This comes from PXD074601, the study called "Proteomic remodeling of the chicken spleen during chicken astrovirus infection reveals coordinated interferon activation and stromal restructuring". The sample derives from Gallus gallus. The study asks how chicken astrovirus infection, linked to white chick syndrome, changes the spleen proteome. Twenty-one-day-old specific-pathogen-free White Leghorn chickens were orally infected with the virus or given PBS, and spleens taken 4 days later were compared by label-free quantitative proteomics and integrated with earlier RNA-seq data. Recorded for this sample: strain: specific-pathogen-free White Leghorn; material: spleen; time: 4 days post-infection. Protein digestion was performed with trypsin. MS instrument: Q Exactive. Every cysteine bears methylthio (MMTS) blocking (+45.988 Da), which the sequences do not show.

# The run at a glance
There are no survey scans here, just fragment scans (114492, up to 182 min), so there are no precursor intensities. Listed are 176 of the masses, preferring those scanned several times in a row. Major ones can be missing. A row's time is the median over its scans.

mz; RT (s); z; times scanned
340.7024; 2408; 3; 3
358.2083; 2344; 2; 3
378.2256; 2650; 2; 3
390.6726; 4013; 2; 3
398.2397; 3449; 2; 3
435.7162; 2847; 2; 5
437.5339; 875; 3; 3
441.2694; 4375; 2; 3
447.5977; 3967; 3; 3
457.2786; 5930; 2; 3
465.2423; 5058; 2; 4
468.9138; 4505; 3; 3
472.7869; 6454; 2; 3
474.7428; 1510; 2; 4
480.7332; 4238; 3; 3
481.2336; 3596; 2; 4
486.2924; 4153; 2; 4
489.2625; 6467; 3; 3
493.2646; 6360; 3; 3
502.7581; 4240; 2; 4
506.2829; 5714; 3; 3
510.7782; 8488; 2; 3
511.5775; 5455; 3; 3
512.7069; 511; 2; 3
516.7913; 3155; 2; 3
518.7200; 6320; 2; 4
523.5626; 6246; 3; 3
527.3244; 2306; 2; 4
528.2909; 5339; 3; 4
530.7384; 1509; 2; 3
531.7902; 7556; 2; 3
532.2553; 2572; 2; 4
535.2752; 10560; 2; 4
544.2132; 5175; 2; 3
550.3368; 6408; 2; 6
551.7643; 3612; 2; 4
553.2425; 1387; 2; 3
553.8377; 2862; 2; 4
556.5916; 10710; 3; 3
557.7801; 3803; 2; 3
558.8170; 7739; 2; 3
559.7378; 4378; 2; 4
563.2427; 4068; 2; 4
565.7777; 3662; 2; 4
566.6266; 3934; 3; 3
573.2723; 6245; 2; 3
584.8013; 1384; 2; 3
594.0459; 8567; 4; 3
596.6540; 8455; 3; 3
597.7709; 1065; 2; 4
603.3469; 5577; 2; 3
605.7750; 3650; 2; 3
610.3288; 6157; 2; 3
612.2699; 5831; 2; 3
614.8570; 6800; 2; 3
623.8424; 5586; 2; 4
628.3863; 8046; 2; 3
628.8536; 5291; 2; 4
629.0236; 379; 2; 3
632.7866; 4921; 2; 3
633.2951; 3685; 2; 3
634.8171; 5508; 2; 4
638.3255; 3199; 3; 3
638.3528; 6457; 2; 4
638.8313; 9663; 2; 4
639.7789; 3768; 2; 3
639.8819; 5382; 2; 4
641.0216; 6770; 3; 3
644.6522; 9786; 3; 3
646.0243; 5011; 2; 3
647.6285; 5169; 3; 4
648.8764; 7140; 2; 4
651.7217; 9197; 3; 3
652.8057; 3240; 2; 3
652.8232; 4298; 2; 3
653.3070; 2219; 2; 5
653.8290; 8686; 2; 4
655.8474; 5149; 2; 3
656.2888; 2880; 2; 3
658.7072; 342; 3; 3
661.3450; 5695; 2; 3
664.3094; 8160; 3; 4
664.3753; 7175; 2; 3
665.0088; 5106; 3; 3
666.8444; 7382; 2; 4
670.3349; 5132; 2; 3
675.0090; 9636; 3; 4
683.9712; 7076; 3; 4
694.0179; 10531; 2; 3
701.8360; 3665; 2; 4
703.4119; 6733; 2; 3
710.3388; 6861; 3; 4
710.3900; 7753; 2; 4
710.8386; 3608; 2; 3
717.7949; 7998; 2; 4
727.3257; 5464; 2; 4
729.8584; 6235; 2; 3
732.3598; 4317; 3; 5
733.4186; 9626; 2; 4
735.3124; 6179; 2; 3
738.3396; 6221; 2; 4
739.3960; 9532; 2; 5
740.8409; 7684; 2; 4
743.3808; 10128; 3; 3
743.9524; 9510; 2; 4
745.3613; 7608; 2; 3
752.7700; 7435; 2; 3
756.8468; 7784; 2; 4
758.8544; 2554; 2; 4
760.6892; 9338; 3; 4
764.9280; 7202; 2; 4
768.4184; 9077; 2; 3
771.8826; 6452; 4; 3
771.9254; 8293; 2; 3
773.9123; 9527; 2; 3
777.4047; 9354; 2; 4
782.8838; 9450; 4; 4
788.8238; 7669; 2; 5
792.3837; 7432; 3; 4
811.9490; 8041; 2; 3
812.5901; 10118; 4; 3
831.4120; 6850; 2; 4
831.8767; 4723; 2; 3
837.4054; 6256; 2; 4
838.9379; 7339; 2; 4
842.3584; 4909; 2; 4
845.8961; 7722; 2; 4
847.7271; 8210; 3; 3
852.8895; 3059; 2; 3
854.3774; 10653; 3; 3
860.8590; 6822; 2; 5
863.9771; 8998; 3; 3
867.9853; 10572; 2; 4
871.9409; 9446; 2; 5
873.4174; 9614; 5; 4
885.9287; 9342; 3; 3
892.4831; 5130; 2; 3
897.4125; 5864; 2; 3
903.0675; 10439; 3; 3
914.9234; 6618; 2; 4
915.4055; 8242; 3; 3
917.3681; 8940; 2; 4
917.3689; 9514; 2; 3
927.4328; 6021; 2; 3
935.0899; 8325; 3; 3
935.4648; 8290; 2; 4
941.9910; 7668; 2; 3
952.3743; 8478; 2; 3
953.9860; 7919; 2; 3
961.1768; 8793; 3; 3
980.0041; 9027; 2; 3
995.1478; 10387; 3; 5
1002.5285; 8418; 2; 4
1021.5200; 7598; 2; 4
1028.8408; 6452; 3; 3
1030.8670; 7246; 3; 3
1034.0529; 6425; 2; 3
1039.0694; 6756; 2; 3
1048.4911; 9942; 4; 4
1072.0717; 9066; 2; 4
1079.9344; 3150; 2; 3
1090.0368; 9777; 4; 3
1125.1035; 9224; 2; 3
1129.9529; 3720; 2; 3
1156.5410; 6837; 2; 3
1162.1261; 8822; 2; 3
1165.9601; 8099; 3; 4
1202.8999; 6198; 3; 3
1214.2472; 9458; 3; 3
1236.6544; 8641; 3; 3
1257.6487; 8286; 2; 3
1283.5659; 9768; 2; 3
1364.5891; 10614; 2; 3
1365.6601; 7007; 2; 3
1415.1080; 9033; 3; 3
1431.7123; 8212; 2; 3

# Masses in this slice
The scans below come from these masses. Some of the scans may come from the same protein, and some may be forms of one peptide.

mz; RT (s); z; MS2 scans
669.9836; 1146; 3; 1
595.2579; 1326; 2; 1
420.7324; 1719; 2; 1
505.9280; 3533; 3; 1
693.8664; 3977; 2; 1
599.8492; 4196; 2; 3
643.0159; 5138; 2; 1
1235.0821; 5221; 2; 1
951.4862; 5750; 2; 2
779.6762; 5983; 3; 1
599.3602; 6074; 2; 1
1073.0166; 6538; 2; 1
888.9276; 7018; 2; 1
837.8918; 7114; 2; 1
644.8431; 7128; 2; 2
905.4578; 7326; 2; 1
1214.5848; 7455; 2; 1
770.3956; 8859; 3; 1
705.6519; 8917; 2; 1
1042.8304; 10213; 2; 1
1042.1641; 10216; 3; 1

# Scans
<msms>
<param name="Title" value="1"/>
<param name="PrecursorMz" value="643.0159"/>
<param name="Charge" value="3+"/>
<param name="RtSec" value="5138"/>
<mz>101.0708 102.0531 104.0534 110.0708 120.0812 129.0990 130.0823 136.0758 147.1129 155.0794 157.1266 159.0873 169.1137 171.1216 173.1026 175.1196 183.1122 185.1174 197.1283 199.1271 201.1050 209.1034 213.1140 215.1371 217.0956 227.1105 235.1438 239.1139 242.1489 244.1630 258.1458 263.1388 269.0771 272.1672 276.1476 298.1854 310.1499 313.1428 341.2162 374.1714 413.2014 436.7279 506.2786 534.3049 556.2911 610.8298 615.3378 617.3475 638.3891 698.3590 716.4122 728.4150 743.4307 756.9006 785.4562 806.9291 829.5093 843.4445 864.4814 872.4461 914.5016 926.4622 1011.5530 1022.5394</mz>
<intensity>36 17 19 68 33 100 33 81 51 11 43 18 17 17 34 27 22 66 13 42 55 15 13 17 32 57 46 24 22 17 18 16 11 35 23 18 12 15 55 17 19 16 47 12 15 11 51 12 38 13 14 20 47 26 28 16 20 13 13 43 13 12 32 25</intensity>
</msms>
Peptide call: AGIATHFVESGKLPELEK with an M+1 precursor
Estimated confidence: high
Source protein: 3-hydroxyisobutyryl-CoA hydrolase, mitochondrial (HIBCH, Q5ZJ60)
What each peak is:
* 110.07 = imm. H
* 147.11 = y1
* 615.34 = y5
* 101.07 = a2
* 120.08 = imm. F
* 756.90 = y13(2+)
* 276.15 = b6(2+)
* 242.15 = b3
* 728.42 = y6
* 258.15 = y2-H2O
* 102.05 = imm. E
* 698.36 = b7
* 310.15 = int. ATH
* 926.46 = b9

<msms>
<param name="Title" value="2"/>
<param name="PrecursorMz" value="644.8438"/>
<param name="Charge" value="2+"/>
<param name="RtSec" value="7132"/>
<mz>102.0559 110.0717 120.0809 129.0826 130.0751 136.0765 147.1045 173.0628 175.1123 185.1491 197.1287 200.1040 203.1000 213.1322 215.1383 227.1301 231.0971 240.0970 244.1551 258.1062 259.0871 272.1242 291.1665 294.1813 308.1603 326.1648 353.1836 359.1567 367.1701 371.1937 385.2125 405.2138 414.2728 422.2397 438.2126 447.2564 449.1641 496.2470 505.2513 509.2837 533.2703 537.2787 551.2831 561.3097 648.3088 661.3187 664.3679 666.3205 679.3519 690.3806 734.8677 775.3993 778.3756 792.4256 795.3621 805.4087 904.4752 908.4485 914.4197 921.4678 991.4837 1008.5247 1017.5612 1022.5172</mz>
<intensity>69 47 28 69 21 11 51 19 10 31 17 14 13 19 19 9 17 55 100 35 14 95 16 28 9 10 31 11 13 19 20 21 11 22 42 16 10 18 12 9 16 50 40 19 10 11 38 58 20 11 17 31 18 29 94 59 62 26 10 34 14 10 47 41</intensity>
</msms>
Peptide call: DGVLVDEFGLPK
Estimated confidence: high
Source protein: Charged multivesicular body protein 5 (CHMP5, E1BSI4)
What each peak is:
* 272.12 = b3
* 102.06 = imm. E
* 904.48 = y8
* 805.41 = y7
* 1017.56 = y9
* 120.08 = imm. F
* 385.21 = b4
* 414.27 = y4
* 690.38 = y6
* 914.42 = b9-H2O
* 509.28 = y9(2+)

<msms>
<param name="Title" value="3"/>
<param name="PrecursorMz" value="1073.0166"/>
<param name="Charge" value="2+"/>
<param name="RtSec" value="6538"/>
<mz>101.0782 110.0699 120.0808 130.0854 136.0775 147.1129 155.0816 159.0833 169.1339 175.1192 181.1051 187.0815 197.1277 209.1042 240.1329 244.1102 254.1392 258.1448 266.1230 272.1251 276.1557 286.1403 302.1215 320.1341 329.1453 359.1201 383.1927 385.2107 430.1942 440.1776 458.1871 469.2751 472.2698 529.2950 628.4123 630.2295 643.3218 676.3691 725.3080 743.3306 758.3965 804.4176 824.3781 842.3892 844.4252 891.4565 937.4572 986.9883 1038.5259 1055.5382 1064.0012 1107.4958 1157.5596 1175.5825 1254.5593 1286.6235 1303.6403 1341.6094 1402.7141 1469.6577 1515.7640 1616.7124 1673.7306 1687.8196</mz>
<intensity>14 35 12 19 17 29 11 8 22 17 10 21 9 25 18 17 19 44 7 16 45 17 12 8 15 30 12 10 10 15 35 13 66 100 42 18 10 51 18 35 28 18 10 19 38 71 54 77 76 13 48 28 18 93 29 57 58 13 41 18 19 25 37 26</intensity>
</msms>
Peptide call: GDVGEGDLVQHFSQFGPVEK
Estimated confidence: very high
Source protein: Heterogeneous nuclear ribonucleoprotein A0 (HNRNPA0, F1NCI5)
What each peak is:
* 529.30 = y5
* 1175.58 = y10
* 986.99 = y18(2+)
* 1038.53 = y9
* 891.46 = y8
* 472.27 = y4
* 1303.64 = y11
* 1286.62 = y11-NH3
* 937.46 = y17(2+)
* 676.37 = y6
* 1064.00 = precursor-H2O(2+)
* 276.16 = y2
* 258.14 = y2-H2O
* 1402.71 = y12
* 844.43 = y15(2+)
* 1673.73 = b16
* 743.33 = b8
* 458.19 = b5
* 110.07 = imm. H
* 359.12 = int. GEGD
* 147.11 = y1
* 1254.56 = b12
* 1107.50 = b11
* 758.40 = y13(2+)
* 1687.82 = y15
* 1616.71 = b15
* 169.13 = int. PV-CO
* 842.39 = b9
* 130.09 = y1-NH3
* 630.23 = b7
* 804.42 = y7
* 1157.56 = y10-H2O
* 725.31 = b8-H2O
* 1469.66 = b14
* 286.14 = int. VGE
* 272.13 = b3
* 329.15 = b4
* 440.18 = b5-H2O
* 1341.61 = b13
* 383.19 = int. GPVE
* 120.08 = imm. F
* 155.08 = int. GP
* 385.21 = int. GDLV
* 643.32 = y11-H2O(2+)
* 824.38 = b9-H2O
* 430.19 = a5
* 197.13 = int. PV
* 266.12 = int. QH

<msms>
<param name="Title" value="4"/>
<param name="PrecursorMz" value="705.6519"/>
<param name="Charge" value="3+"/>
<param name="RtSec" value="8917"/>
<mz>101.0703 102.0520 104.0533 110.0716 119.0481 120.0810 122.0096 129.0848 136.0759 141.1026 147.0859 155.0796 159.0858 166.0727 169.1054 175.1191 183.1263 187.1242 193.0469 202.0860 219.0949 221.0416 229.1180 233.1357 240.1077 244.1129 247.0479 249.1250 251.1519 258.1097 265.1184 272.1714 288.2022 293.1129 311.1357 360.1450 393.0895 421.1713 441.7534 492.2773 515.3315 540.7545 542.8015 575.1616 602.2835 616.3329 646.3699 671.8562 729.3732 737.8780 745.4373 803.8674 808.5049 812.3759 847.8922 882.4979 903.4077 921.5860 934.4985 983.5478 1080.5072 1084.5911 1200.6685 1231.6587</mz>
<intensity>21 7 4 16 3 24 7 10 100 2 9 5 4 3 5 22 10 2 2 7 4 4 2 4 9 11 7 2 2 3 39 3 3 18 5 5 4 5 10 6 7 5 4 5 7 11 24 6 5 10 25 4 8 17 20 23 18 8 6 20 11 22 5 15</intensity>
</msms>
Peptide call: YEQACNEFTTHVMNLLR
Estimated confidence: very high
Source protein: Pre-B-cell leukemia transcription factor 1 (PBX1A, Q9IB15)
What each peak is:
* 136.08 = imm. Y
* 265.12 = a2
* 745.44 = y6
* 646.37 = y5
* 120.08 = imm. F
* 882.50 = y7
* 175.12 = y1
* 1084.59 = y9
* 101.07 = imm. Q
* 983.55 = y8
* 847.89 = y14(2+)
* 293.11 = b2
* 903.41 = y15-NH3(2+)
* 812.38 = y13(2+)
* 110.07 = imm. H
* 1231.66 = y10
* 616.33 = y10(2+)
* 737.88 = y12(2+)
* 441.75 = y7(2+)
* 515.33 = y4
* 492.28 = y8(2+)
* 671.86 = y11-H2O(2+)
* 421.17 = b3
* 393.09 = int. CNE
* 803.87 = y13-NH3(2+)
* 104.05 = imm. M
* 542.80 = y9(2+)
* 221.04 = int. AC
* 288.20 = y2
* 258.11 = int. EQ
* 193.05 = int. AC-CO
* 249.13 = int. FT

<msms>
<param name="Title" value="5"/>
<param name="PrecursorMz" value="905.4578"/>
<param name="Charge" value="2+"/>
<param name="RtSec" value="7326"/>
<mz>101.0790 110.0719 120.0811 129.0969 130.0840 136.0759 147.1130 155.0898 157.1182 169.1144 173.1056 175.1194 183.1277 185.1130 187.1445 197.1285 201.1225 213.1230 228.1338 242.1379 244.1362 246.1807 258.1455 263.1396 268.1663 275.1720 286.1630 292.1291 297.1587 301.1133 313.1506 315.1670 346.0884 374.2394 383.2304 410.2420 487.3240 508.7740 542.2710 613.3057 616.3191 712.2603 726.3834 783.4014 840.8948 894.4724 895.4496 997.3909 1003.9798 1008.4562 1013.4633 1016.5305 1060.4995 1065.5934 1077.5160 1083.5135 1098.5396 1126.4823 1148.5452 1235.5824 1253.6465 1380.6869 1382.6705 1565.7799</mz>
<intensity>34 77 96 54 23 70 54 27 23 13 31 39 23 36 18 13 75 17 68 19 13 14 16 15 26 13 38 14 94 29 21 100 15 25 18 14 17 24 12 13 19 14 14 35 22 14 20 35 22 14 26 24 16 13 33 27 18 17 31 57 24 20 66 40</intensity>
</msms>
Peptide call: INSIFSANSMEEIVQK
Estimated confidence: very high
Source protein: 3-hydroxyisobutyryl-CoA hydrolase, mitochondrial (HIBCH, Q5ZJ60)
What each peak is:
* 315.17 = b3
* 120.08 = imm. F
* 297.16 = b3-H2O
* 228.13 = b2
* 1382.67 = y12
* 1235.58 = y11
* 147.11 = y1
* 1077.52 = y9
* 1148.55 = y10
* 374.24 = y3
* 130.08 = y1-NH3
* 487.32 = y4
* 258.15 = y2-NH3
* 1060.50 = y9-NH3
* 410.24 = b4-H2O
* 275.17 = y2

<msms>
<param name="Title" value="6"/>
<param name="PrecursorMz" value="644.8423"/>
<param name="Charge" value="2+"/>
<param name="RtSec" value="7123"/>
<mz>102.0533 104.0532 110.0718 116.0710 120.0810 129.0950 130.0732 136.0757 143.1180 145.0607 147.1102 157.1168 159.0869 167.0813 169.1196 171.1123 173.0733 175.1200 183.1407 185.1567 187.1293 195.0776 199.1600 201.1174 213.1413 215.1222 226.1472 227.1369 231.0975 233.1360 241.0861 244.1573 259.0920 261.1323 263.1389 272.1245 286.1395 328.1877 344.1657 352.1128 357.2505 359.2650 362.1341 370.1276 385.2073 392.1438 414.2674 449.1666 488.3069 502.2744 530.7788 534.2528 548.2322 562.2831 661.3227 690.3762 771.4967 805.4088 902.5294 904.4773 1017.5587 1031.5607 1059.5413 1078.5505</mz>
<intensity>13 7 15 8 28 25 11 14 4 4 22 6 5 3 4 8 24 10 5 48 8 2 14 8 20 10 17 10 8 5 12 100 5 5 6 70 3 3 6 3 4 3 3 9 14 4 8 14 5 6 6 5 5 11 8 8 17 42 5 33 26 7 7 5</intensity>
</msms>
Same precursor as scan 2 and at about the same time. Shared peaks include that scan's b3, b4, y4, y6, y7, y8 and y9.
Peptide call: DGVLVDEFGLPK
Estimated confidence: very high
Source protein: Charged multivesicular body protein 5 (CHMP5, E1BSI4)
What each peak is:
* 272.12 = b3
* 805.41 = y7
* 904.48 = y8
* 120.08 = imm. F
* 1017.56 = y9
* 147.11 = y1
* 449.17 = int. DEFG
* 385.21 = b4
* 102.05 = imm. E
* 227.14 = y2-NH3
* 414.27 = y4
* 690.38 = y6
* 357.25 = y3
* 145.06 = a2
* 392.14 = int. DEF
* 328.19 = int. LVD

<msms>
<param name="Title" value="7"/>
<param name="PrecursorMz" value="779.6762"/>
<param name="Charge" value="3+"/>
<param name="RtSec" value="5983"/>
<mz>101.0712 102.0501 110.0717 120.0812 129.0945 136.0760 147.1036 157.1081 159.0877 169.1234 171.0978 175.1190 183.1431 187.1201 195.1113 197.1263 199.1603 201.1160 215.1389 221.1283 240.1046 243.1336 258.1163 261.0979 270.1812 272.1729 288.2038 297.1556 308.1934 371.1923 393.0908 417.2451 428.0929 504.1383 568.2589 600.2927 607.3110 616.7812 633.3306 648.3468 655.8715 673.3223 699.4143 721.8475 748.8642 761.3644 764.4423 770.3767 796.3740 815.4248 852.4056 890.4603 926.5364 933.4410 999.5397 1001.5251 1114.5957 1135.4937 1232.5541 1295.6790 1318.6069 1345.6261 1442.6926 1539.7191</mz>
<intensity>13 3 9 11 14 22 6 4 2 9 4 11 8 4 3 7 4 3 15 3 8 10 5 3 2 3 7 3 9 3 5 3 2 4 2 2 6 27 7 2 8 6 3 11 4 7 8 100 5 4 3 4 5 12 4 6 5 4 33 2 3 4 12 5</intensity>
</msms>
Peptide call: IEQCDYPPLPSDHYSEELR
Estimated confidence: very high
Source protein: NEK6-subfamily protein kinase (NEK7, A0A8V0Y9D6)
What each peak is:
* 770.38 = y13(2+)
* 1232.55 = y10
* 616.78 = y10(2+)
* 136.08 = imm. Y
* 215.14 = a2
* 101.07 = imm. Q
* 1442.69 = y12
* 933.44 = y7
* 721.85 = y12(2+)
* 175.12 = y1
* 243.13 = b2
* 110.07 = imm. H
* 288.20 = y2
* 761.36 = y13-H2O(2+)
* 607.31 = int. PPLPSD
* 673.32 = y11(2+)
* 393.09 = int. QCD
* 796.37 = y6
* 157.11 = y1-H2O
* 1345.63 = y11
* 1135.49 = y9
* 195.11 = int. PP
* 371.19 = b3
* 417.25 = y3
* 428.09 = int. CDY
* 568.26 = y9(2+)

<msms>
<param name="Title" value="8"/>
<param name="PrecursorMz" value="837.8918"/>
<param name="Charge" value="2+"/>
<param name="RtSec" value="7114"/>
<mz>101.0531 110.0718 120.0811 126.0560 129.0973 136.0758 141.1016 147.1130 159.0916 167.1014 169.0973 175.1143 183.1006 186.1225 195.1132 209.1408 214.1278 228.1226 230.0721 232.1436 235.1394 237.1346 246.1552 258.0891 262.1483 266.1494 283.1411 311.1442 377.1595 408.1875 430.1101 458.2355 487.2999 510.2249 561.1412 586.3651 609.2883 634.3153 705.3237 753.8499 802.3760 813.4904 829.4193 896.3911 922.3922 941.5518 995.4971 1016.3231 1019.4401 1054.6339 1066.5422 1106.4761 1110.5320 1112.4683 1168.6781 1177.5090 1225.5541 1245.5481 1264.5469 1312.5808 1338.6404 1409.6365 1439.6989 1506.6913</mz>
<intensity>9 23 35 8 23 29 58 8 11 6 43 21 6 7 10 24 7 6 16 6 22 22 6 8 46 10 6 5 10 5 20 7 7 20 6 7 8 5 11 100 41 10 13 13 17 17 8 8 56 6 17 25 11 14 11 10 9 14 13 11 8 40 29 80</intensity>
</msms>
Peptide call: APPPSLTDCIGTVDSR
Estimated confidence: very high
Source protein: Charged multivesicular body protein 5 (CHMP5, E1BSI4)
What each peak is:
* 753.85 = y14(2+)
* 1506.69 = y14
* 141.10 = a2
* 262.15 = y2
* 169.10 = b2
* 802.38 = y15(2+)
* 1409.64 = y13
* 1112.47 = y10
* 896.39 = y8
* 1312.58 = y12
* 705.32 = y13(2+)
* 195.11 = int. PP
* 266.15 = b3
* 1225.55 = y11
* 458.24 = y4-H2O
* 634.32 = y6

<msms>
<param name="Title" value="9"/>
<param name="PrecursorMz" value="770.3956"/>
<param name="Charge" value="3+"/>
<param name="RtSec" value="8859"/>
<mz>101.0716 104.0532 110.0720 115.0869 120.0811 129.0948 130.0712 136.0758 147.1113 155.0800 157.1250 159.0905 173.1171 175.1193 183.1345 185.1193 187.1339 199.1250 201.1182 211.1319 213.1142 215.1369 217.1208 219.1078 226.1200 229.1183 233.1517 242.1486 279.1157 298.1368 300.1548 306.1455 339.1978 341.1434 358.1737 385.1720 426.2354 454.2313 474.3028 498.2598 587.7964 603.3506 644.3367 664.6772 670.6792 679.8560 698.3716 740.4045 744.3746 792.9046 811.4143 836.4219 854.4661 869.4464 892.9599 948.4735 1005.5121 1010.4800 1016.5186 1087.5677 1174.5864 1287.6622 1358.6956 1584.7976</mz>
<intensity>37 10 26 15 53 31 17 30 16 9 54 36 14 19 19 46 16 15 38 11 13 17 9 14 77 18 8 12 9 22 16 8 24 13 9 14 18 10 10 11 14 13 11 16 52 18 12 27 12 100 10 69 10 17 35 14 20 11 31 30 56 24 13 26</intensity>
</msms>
Peptide call: ALDPQLSPEALSAFEHEVLSR
Estimated confidence: very high
Source protein: DNA polymerase alpha subunit B (POLA2, A0A8V0XAW7)
What each peak is:
* 792.90 = y14(2+)
* 226.12 = int. PQ
* 836.42 = y15(2+)
* 1174.59 = y10
* 120.08 = imm. F
* 670.68 = y18(3+)
* 101.07 = imm. Q
* 892.96 = y16(2+)
* 1016.52 = y8
* 740.40 = y6
* 1584.80 = y14
* 110.07 = imm. H
* 1287.66 = y11
* 298.14 = int. PEA
* 1005.51 = y18(2+)
* 175.12 = y1
* 229.12 = int. LD
* 679.86 = y12(2+)
* 426.24 = int. PQLS
* 869.45 = y7
* 300.15 = b3
* 587.80 = y10(2+)
* 385.17 = int. SPEA
* 948.47 = y17-NH3(2+)
* 341.14 = int. DPQ
* 1358.70 = y12
* 603.35 = y5
* 242.15 = int. QL
* 744.37 = y13(2+)
* 644.34 = y11(2+)
* 474.30 = y4
* 454.23 = int. LDPQ
* 306.15 = int. SAF

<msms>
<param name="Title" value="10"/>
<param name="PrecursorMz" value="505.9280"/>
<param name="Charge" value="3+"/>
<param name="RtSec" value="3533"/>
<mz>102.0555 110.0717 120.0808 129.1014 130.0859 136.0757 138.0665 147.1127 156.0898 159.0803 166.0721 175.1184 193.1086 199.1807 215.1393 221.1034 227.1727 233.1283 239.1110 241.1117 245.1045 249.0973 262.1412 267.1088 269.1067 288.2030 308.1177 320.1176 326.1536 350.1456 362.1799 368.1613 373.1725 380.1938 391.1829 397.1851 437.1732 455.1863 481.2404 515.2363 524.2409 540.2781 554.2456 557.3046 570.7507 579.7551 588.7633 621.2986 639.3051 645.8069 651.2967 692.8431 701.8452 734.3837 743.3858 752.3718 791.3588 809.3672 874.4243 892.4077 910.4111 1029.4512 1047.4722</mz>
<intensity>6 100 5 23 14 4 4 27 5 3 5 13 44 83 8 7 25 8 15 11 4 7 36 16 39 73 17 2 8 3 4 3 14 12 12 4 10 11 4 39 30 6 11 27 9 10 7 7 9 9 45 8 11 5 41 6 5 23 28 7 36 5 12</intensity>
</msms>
Peptide call: no confident match

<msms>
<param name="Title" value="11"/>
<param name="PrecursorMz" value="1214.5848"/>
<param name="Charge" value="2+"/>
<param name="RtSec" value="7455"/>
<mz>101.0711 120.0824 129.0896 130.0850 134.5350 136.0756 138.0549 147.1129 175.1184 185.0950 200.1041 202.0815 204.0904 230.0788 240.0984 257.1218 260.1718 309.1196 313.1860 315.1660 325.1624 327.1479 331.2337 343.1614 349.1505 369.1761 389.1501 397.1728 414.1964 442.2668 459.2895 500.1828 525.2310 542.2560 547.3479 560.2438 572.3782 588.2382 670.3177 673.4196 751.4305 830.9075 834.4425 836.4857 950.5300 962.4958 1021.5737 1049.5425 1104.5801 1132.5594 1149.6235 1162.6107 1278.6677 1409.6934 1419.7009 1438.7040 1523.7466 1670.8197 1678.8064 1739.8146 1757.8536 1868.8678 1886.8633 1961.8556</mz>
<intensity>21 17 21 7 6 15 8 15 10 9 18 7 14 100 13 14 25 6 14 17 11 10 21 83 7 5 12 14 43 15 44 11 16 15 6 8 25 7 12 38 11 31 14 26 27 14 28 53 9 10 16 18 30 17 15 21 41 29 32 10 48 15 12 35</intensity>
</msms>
Peptide call: DNLAQQSFNMEQANYTIQALK with an M+1 precursor
Estimated confidence: very high
Source protein: Charged multivesicular body protein 5 (CHMP5, E1BSI4)
What each peak is:
* 230.08 = b2
* 343.16 = b3
* 1757.85 = y15
* 459.29 = y4
* 414.20 = b4
* 1523.75 = y13
* 673.42 = y6
* 1278.67 = y11
* 1670.82 = y14
* 1021.57 = y9
* 950.53 = y8
* 836.49 = y7
* 572.38 = y5
* 331.23 = y3
* 101.07 = imm. Q
* 200.10 = int. AQ
* 1409.69 = y12
* 315.17 = a3
* 120.08 = imm. F
* 525.23 = b5-NH3
* 1149.62 = y10
* 442.27 = y4-NH3
* 136.08 = imm. Y
* 1868.87 = y16-NH3
* 542.26 = b5
* 147.11 = y1
* 313.19 = int. LAQ
* 257.12 = int. QQ
* 397.17 = b4-NH3
* 389.15 = int. MEQ
* 670.32 = b6
* 349.15 = int. SFN
* 130.09 = y1-NH3
* 202.08 = a2

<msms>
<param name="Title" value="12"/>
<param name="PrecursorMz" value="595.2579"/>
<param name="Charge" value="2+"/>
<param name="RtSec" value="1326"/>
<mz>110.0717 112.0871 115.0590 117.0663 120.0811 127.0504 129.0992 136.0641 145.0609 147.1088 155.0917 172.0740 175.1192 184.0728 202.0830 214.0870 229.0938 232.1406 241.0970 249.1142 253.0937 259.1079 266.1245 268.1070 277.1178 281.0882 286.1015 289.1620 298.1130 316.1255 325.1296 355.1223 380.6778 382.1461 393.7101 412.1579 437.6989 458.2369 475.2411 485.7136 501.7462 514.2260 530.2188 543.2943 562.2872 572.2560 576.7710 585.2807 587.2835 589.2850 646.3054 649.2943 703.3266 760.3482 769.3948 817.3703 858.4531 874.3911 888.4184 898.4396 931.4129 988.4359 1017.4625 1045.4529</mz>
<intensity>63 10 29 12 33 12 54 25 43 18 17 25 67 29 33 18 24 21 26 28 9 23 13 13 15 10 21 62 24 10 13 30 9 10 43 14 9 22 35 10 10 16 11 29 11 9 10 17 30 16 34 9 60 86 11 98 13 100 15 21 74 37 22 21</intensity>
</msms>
Peptide call: SGGGGGGGGGNWGGR
Estimated confidence: very high
Source protein: Heterogeneous nuclear ribonucleoprotein A0 (HNRNPA0, F1NCI5)
What each peak is:
* 874.39 = y10
* 817.37 = y9
* 760.35 = y8
* 931.41 = y11
* 175.12 = y1
* 289.16 = y3
* 703.33 = y7
* 145.06 = b2
* 988.44 = y12
* 475.24 = y4
* 646.31 = y6
* 202.08 = b3
* 184.07 = b3-H2O
* 229.09 = int. GGN
* 298.11 = b5-H2O
* 232.14 = y2
* 1045.45 = y13
* 589.29 = y5
* 412.16 = b7-H2O
* 127.05 = b2-H2O
* 117.07 = a2
* 112.09 = imm. R-NH3
* 316.13 = b5
* 437.70 = y10(2+)
* 572.26 = y5-NH3
* 380.68 = y8(2+)

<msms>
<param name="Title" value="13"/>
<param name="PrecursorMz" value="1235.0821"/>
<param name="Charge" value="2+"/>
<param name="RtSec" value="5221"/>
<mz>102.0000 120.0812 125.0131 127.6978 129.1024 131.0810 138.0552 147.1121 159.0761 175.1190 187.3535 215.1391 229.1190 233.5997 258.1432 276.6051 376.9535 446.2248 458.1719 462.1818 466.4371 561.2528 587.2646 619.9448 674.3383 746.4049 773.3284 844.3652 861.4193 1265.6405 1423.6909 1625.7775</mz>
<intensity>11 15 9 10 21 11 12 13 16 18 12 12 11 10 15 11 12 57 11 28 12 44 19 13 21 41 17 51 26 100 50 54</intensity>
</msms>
Peptide call: SAVEEADAAMAASPHAVDGNSVELK
Estimated confidence: high
Source protein: Heterogeneous nuclear ribonucleoprotein A0 (HNRNPA0, F1NCI5)
What each peak is:
* 1265.64 = y12
* 1625.78 = y16
* 844.37 = b9
* 746.40 = y7
* 861.42 = y8
* 129.10 = y1-H2O
* 587.26 = b6
* 773.33 = b8
* 159.08 = b2
* 258.14 = b3
* 147.11 = y1
* 131.08 = a2
* 229.12 = int. VE

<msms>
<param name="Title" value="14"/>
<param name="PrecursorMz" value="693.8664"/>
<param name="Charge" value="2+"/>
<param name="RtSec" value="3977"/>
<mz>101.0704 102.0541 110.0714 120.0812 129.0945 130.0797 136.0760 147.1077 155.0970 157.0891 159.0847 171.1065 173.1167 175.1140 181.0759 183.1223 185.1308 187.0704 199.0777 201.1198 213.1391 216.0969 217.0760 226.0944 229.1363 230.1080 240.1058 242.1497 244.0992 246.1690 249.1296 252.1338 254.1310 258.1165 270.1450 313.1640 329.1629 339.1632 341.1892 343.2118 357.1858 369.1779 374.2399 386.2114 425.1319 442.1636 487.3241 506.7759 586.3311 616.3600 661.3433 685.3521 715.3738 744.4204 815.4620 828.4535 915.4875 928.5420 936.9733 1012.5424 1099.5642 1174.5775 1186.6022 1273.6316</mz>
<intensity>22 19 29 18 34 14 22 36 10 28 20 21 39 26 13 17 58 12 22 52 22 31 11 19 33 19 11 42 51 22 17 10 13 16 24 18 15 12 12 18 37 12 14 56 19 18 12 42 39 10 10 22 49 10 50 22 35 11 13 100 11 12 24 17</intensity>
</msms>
Peptide call: ISSSPSIESLPGGR
Estimated confidence: very high
Source protein: TBC1 domain family member 5 (TBC1D5, A0A8V0X5W4)
What each peak is:
* 1012.54 = y10
* 386.21 = y4
* 201.12 = b2
* 715.37 = y7
* 506.78 = y10(2+)
* 586.33 = y6
* 915.49 = y9
* 1186.60 = y12
* 270.15 = b3-H2O
* 685.35 = precursor-NH3(2+)
* 828.45 = y8
* 102.05 = imm. E
* 1273.63 = y13
* 1099.56 = y11

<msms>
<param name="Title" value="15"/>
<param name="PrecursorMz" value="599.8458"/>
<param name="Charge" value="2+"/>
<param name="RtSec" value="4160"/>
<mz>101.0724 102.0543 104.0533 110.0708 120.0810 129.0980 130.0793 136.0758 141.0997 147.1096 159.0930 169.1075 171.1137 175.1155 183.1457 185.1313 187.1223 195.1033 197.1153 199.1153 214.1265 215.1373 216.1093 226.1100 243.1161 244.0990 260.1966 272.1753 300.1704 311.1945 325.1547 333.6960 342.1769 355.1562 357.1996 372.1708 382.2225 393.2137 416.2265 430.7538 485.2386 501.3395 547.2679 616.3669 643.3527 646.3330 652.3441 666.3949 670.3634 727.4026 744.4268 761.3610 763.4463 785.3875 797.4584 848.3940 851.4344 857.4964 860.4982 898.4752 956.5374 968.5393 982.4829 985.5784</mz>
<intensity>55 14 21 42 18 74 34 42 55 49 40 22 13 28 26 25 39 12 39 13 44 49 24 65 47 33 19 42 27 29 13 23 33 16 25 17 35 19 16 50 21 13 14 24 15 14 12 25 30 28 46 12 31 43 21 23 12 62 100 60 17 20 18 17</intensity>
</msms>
Peptide call: VNQIQDQLLK
Estimated confidence: very high
Source protein: TBC1 domain family member 5 (TBC1D5, A0A8V0X5W4)
What each peak is:
* 101.07 = imm. Q
* 744.43 = y6
* 342.18 = b3
* 727.40 = y6-NH3
* 300.17 = y5-NH3(2+)
* 616.37 = y5
* 968.54 = y8-NH3
* 260.20 = y2
* 325.15 = b3-NH3
* 501.34 = y4

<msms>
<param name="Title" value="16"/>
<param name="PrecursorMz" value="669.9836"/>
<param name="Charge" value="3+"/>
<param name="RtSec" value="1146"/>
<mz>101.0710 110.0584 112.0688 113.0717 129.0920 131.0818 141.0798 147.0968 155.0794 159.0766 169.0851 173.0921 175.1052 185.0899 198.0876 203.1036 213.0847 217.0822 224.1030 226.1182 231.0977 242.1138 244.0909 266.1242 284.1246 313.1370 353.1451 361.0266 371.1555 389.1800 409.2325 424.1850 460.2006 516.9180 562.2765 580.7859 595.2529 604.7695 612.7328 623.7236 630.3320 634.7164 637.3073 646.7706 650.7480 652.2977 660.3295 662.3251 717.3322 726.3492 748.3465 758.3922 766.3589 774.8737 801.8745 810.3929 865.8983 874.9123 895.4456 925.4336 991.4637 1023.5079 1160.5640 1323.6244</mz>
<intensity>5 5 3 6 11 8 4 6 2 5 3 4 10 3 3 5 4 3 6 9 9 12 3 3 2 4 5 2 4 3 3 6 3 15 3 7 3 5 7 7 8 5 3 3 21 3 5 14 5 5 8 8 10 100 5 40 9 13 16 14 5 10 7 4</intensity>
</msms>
Peptide call: GTTEAPQYHQHQAQQQR
Estimated confidence: very high
Source protein: TBC1 domain family member 5 (TBC1D5, A0A8V0X5W4)
What each peak is:
* 774.87 = y12(2+)
* 810.39 = y13(2+)
* 895.45 = y7
* 662.33 = y10(2+)
* 925.43 = y15(2+)
* 874.91 = y14(2+)
* 242.11 = b3-H2O
* 1023.51 = y8
* 766.36 = y12-NH3(2+)
* 231.10 = int. TE
* 865.90 = y14-H2O(2+)
* 226.12 = int. PQ
* 758.39 = y6
* 131.08 = a2
* 630.33 = y5
* 1160.56 = y9
* 580.79 = y9(2+)
* 203.10 = int. TT
* 159.08 = b2
* 101.07 = imm. Q
* 801.87 = y13-NH3(2+)
* 726.35 = y11(2+)
* 213.08 = int. TE-H2O
* 371.16 = b4-H2O
* 1323.62 = y10
* 389.18 = int. PQY
* 266.12 = int. HQ
* 460.20 = b5
* 185.09 = int. TT-H2O

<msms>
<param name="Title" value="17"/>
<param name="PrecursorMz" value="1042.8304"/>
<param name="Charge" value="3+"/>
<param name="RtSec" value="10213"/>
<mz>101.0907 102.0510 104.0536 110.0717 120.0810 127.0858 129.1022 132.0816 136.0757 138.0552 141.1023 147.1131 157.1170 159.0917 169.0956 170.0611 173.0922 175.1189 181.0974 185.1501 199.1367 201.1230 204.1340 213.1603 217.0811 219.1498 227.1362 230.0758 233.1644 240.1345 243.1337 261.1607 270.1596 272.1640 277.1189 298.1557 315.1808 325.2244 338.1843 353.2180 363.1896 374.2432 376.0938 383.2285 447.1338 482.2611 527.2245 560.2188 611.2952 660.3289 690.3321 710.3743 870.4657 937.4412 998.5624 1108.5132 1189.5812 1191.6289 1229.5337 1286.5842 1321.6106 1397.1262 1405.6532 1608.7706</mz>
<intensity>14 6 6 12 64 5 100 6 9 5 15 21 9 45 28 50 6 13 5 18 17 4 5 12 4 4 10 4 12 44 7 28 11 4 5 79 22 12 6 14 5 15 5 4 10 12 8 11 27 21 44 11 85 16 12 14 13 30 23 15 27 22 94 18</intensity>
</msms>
Peptide call: WKPAALEEVSDEFVDNCFKPLGNNDLK with an M+2 precursor
Estimated confidence: high
Source protein: 3-hydroxyisobutyryl-CoA hydrolase, mitochondrial (HIBCH, Q5ZJ60)
What each peak is:
* 129.10 = y1-H2O
* 1405.65 = y25(2+)
* 870.47 = y8
* 298.16 = b2-NH3
* 120.08 = imm. F
* 159.09 = imm. W
* 240.13 = int. PAA
* 169.10 = int. PA
* 1321.61 = y23(2+)
* 315.18 = b2
* 1397.13 = y25-NH3(2+)
* 147.11 = y1
* 660.33 = y6
* 937.44 = y25(3+)
* 141.10 = int. PA-CO
* 353.22 = int. PAAL
* 998.56 = y9
* 482.26 = int. PAALE
* 243.13 = int. LE
* 277.12 = int. EF
* 230.08 = int. DN

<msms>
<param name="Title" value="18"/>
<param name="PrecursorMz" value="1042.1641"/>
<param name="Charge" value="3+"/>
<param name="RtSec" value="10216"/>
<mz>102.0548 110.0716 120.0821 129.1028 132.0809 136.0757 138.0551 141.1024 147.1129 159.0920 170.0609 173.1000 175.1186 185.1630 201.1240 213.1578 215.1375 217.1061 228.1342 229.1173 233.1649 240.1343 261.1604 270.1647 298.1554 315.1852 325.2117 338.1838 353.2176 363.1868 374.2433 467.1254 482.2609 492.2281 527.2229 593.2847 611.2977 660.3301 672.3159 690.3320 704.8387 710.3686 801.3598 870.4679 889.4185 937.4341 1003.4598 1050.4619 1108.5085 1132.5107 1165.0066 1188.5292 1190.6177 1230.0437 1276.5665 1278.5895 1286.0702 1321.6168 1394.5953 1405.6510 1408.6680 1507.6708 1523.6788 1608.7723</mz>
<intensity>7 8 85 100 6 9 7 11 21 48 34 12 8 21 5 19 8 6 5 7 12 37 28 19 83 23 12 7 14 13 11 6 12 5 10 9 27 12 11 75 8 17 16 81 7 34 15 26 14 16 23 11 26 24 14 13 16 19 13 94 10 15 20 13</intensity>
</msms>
Peptide call: WKPAALEEVSDEFVDNCFKPLGNNDLK
Estimated confidence: high
Source protein: 3-hydroxyisobutyryl-CoA hydrolase, mitochondrial (HIBCH, Q5ZJ60)
What each peak is:
* 129.10 = y1-H2O
* 1405.65 = y25(2+)
* 120.08 = imm. F
* 298.16 = b2-NH3
* 870.47 = y8
* 159.09 = imm. W
* 240.13 = int. PAA
* 937.43 = y25(3+)
* 315.19 = b2
* 147.11 = y1
* 1523.68 = y13
* 1321.62 = y23(2+)
* 353.22 = int. PAAL
* 482.26 = int. PAALE
* 660.33 = y6
* 1408.67 = y12
* 704.84 = y12(2+)
* 102.05 = imm. E

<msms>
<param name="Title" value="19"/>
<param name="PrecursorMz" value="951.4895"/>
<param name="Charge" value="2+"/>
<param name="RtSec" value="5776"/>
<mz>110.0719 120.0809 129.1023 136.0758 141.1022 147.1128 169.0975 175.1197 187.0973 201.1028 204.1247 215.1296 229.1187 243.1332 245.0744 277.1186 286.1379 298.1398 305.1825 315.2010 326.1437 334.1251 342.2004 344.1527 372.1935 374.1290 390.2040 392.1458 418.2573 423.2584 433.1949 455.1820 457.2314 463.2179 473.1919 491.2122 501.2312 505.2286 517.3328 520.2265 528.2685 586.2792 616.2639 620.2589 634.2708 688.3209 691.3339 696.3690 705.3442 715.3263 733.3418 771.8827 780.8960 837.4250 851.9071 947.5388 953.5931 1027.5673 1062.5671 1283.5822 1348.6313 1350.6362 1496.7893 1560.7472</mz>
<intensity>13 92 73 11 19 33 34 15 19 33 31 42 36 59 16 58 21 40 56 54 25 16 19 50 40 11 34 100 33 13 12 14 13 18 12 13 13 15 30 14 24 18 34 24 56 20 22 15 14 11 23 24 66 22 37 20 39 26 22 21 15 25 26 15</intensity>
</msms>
Peptide call: IDLPAENSN(deam)SETIVITGK
Estimated confidence: moderate
Source protein: Vigilin (HDLBP, A0A8V1A0C9), if the peptide is right
What each peak is:
* 129.10 = y1-H2O
* 780.90 = y15(2+)
* 305.18 = y3
* 229.12 = b2
* 147.11 = y1
* 517.33 = y5
* 771.88 = y15-H2O(2+)
* 1062.57 = y10
* 837.43 = y16(2+)
* 947.54 = y9
* 688.32 = y13-NH3(2+)
* 342.20 = b3
* 1560.75 = y15

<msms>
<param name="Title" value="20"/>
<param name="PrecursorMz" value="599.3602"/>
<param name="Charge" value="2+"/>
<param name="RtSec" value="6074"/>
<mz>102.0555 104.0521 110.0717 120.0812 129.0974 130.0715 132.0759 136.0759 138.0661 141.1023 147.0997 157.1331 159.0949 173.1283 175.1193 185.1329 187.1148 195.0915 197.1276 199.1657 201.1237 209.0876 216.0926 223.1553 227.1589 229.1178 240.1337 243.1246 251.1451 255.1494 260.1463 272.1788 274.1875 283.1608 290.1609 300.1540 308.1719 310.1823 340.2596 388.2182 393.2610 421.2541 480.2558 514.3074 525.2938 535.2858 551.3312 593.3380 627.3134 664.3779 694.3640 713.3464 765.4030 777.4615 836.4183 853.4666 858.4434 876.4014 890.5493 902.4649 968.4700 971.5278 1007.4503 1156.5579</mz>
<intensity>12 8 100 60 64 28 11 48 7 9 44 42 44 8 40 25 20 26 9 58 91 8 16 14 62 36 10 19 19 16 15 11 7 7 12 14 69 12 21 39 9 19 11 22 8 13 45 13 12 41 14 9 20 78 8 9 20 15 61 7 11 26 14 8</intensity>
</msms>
Peptide call: IGHLLALTGFR
Estimated confidence: very high
Source protein: 3-hydroxyisobutyryl-CoA hydrolase, mitochondrial (HIBCH, Q5ZJ60)
What each peak is:
* 110.07 = imm. H
* 777.46 = y7
* 308.17 = b3
* 890.55 = y8
* 120.08 = imm. F
* 664.38 = y6
* 175.12 = y1
* 514.31 = y9(2+)
* 421.25 = b4
* 593.34 = y5
* 290.16 = b3-H2O
* 480.26 = y4
* 393.26 = a4

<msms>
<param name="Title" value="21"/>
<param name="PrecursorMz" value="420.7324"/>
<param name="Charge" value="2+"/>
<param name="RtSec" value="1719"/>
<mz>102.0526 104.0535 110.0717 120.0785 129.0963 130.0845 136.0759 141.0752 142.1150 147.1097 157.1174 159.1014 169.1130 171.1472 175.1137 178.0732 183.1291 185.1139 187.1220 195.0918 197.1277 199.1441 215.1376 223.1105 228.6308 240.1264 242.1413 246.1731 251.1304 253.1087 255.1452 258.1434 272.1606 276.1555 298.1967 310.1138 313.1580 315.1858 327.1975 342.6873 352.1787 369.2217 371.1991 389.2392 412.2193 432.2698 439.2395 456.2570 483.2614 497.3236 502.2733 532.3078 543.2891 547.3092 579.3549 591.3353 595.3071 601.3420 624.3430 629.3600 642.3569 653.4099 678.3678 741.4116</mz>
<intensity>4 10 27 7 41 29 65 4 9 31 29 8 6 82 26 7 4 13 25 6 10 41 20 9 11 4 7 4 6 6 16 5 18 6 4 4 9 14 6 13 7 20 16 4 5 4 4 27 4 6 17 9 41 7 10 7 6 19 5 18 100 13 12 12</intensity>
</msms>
Peptide call: not identified

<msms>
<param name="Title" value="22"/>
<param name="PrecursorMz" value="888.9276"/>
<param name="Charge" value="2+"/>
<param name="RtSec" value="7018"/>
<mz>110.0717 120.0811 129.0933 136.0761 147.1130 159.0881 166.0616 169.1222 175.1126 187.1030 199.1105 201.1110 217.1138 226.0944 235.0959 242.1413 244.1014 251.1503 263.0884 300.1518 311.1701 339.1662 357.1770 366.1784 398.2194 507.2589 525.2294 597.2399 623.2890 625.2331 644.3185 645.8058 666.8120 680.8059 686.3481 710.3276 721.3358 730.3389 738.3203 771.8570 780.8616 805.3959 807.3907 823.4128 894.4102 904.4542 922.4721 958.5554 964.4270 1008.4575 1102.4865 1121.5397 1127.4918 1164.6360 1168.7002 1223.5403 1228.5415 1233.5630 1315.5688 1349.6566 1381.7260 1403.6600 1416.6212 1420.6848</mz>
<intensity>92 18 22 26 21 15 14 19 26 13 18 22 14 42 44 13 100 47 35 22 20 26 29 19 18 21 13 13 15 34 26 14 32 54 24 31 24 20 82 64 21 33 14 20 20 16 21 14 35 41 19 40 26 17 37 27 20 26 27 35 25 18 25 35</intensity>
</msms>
Peptide call: ENIADLLNSYHMQTK
Estimated confidence: high
Source protein: 3-hydroxyisobutyryl-CoA hydrolase, mitochondrial (HIBCH, Q5ZJ60)
What each peak is:
* 110.07 = imm. H
* 1008.46 = y8
* 1121.54 = y9
* 1349.66 = y11
* 1420.68 = y12
* 666.81 = y11-NH3(2+)
* 357.18 = b3
* 644.32 = y5
* 339.17 = b3-H2O
* 136.08 = imm. Y
* 147.11 = y1
* 507.26 = y4
* 894.41 = y7
* 1403.66 = y12-NH3
* 525.23 = b5-H2O

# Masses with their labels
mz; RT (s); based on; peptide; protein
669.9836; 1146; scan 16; GTTEAPQYHQHQAQQQR; TBC1D5
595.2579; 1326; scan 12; SGGGGGGGGGNWGGR; HNRNPA0
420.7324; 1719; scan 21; no label; -
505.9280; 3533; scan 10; no label; -
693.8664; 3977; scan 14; ISSSPSIESLPGGR; TBC1D5
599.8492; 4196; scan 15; VNQIQDQLLK; TBC1D5
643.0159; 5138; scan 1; AGIATHFVESGKLPELEK with an M+1 precursor; HIBCH
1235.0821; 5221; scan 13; SAVEEADAAMAASPHAVDGNSVELK; HNRNPA0
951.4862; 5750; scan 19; IDLPAENSN(deam)SETIVITGK (uncertain); HDLBP, if the peptide is right
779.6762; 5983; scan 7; IEQCDYPPLPSDHYSEELR; NEK7
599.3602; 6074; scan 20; IGHLLALTGFR; HIBCH
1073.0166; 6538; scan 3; GDVGEGDLVQHFSQFGPVEK; HNRNPA0
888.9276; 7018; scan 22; ENIADLLNSYHMQTK; HIBCH
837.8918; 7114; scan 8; APPPSLTDCIGTVDSR; CHMP5
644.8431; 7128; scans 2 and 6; DGVLVDEFGLPK; CHMP5
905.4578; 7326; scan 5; INSIFSANSMEEIVQK; HIBCH
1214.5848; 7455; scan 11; DNLAQQSFNMEQANYTIQALK with an M+1 precursor; CHMP5
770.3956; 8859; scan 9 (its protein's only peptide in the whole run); ALDPQLSPEALSAFEHEVLSR; POLA2 (rests on one peptide)
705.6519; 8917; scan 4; YEQACNEFTTHVMNLLR; PBX1A
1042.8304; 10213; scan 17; WKPAALEEVSDEFVDNCFKPLGNNDLK with an M+2 precursor; HIBCH
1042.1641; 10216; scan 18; WKPAALEEVSDEFVDNCFKPLGNNDLK; HIBCH

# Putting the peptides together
- Scans 1, 5, 17, 18, 20 and 22: 5 peptides of 3-hydroxyisobutyryl-CoA hydrolase, mitochondrial (HIBCH, Q5ZJ60). These scans cover residues 190-200, 209-226, 237-251, 267-282 and 358-384 of its 385 residues.
- Scans 2, 6, 8 and 11: 3 peptides of Charged multivesicular body protein 5 (CHMP5, E1BSI4). These scans cover residues 12-27, 80-100 and 204-215 of its 219 residues.
- Scans 3, 12 and 13: 3 peptides of Heterogeneous nuclear ribonucleoprotein A0 (HNRNPA0, F1NCI5). These scans cover residues 56-80, 107-126 and 273-287 of its 307 residues.
- Scans 14, 15 and 16: 3 peptides of TBC1 domain family member 5 (TBC1D5, A0A8V0X5W4). These scans cover residues 335-344, 531-547 and 566-579 of its 828 residues.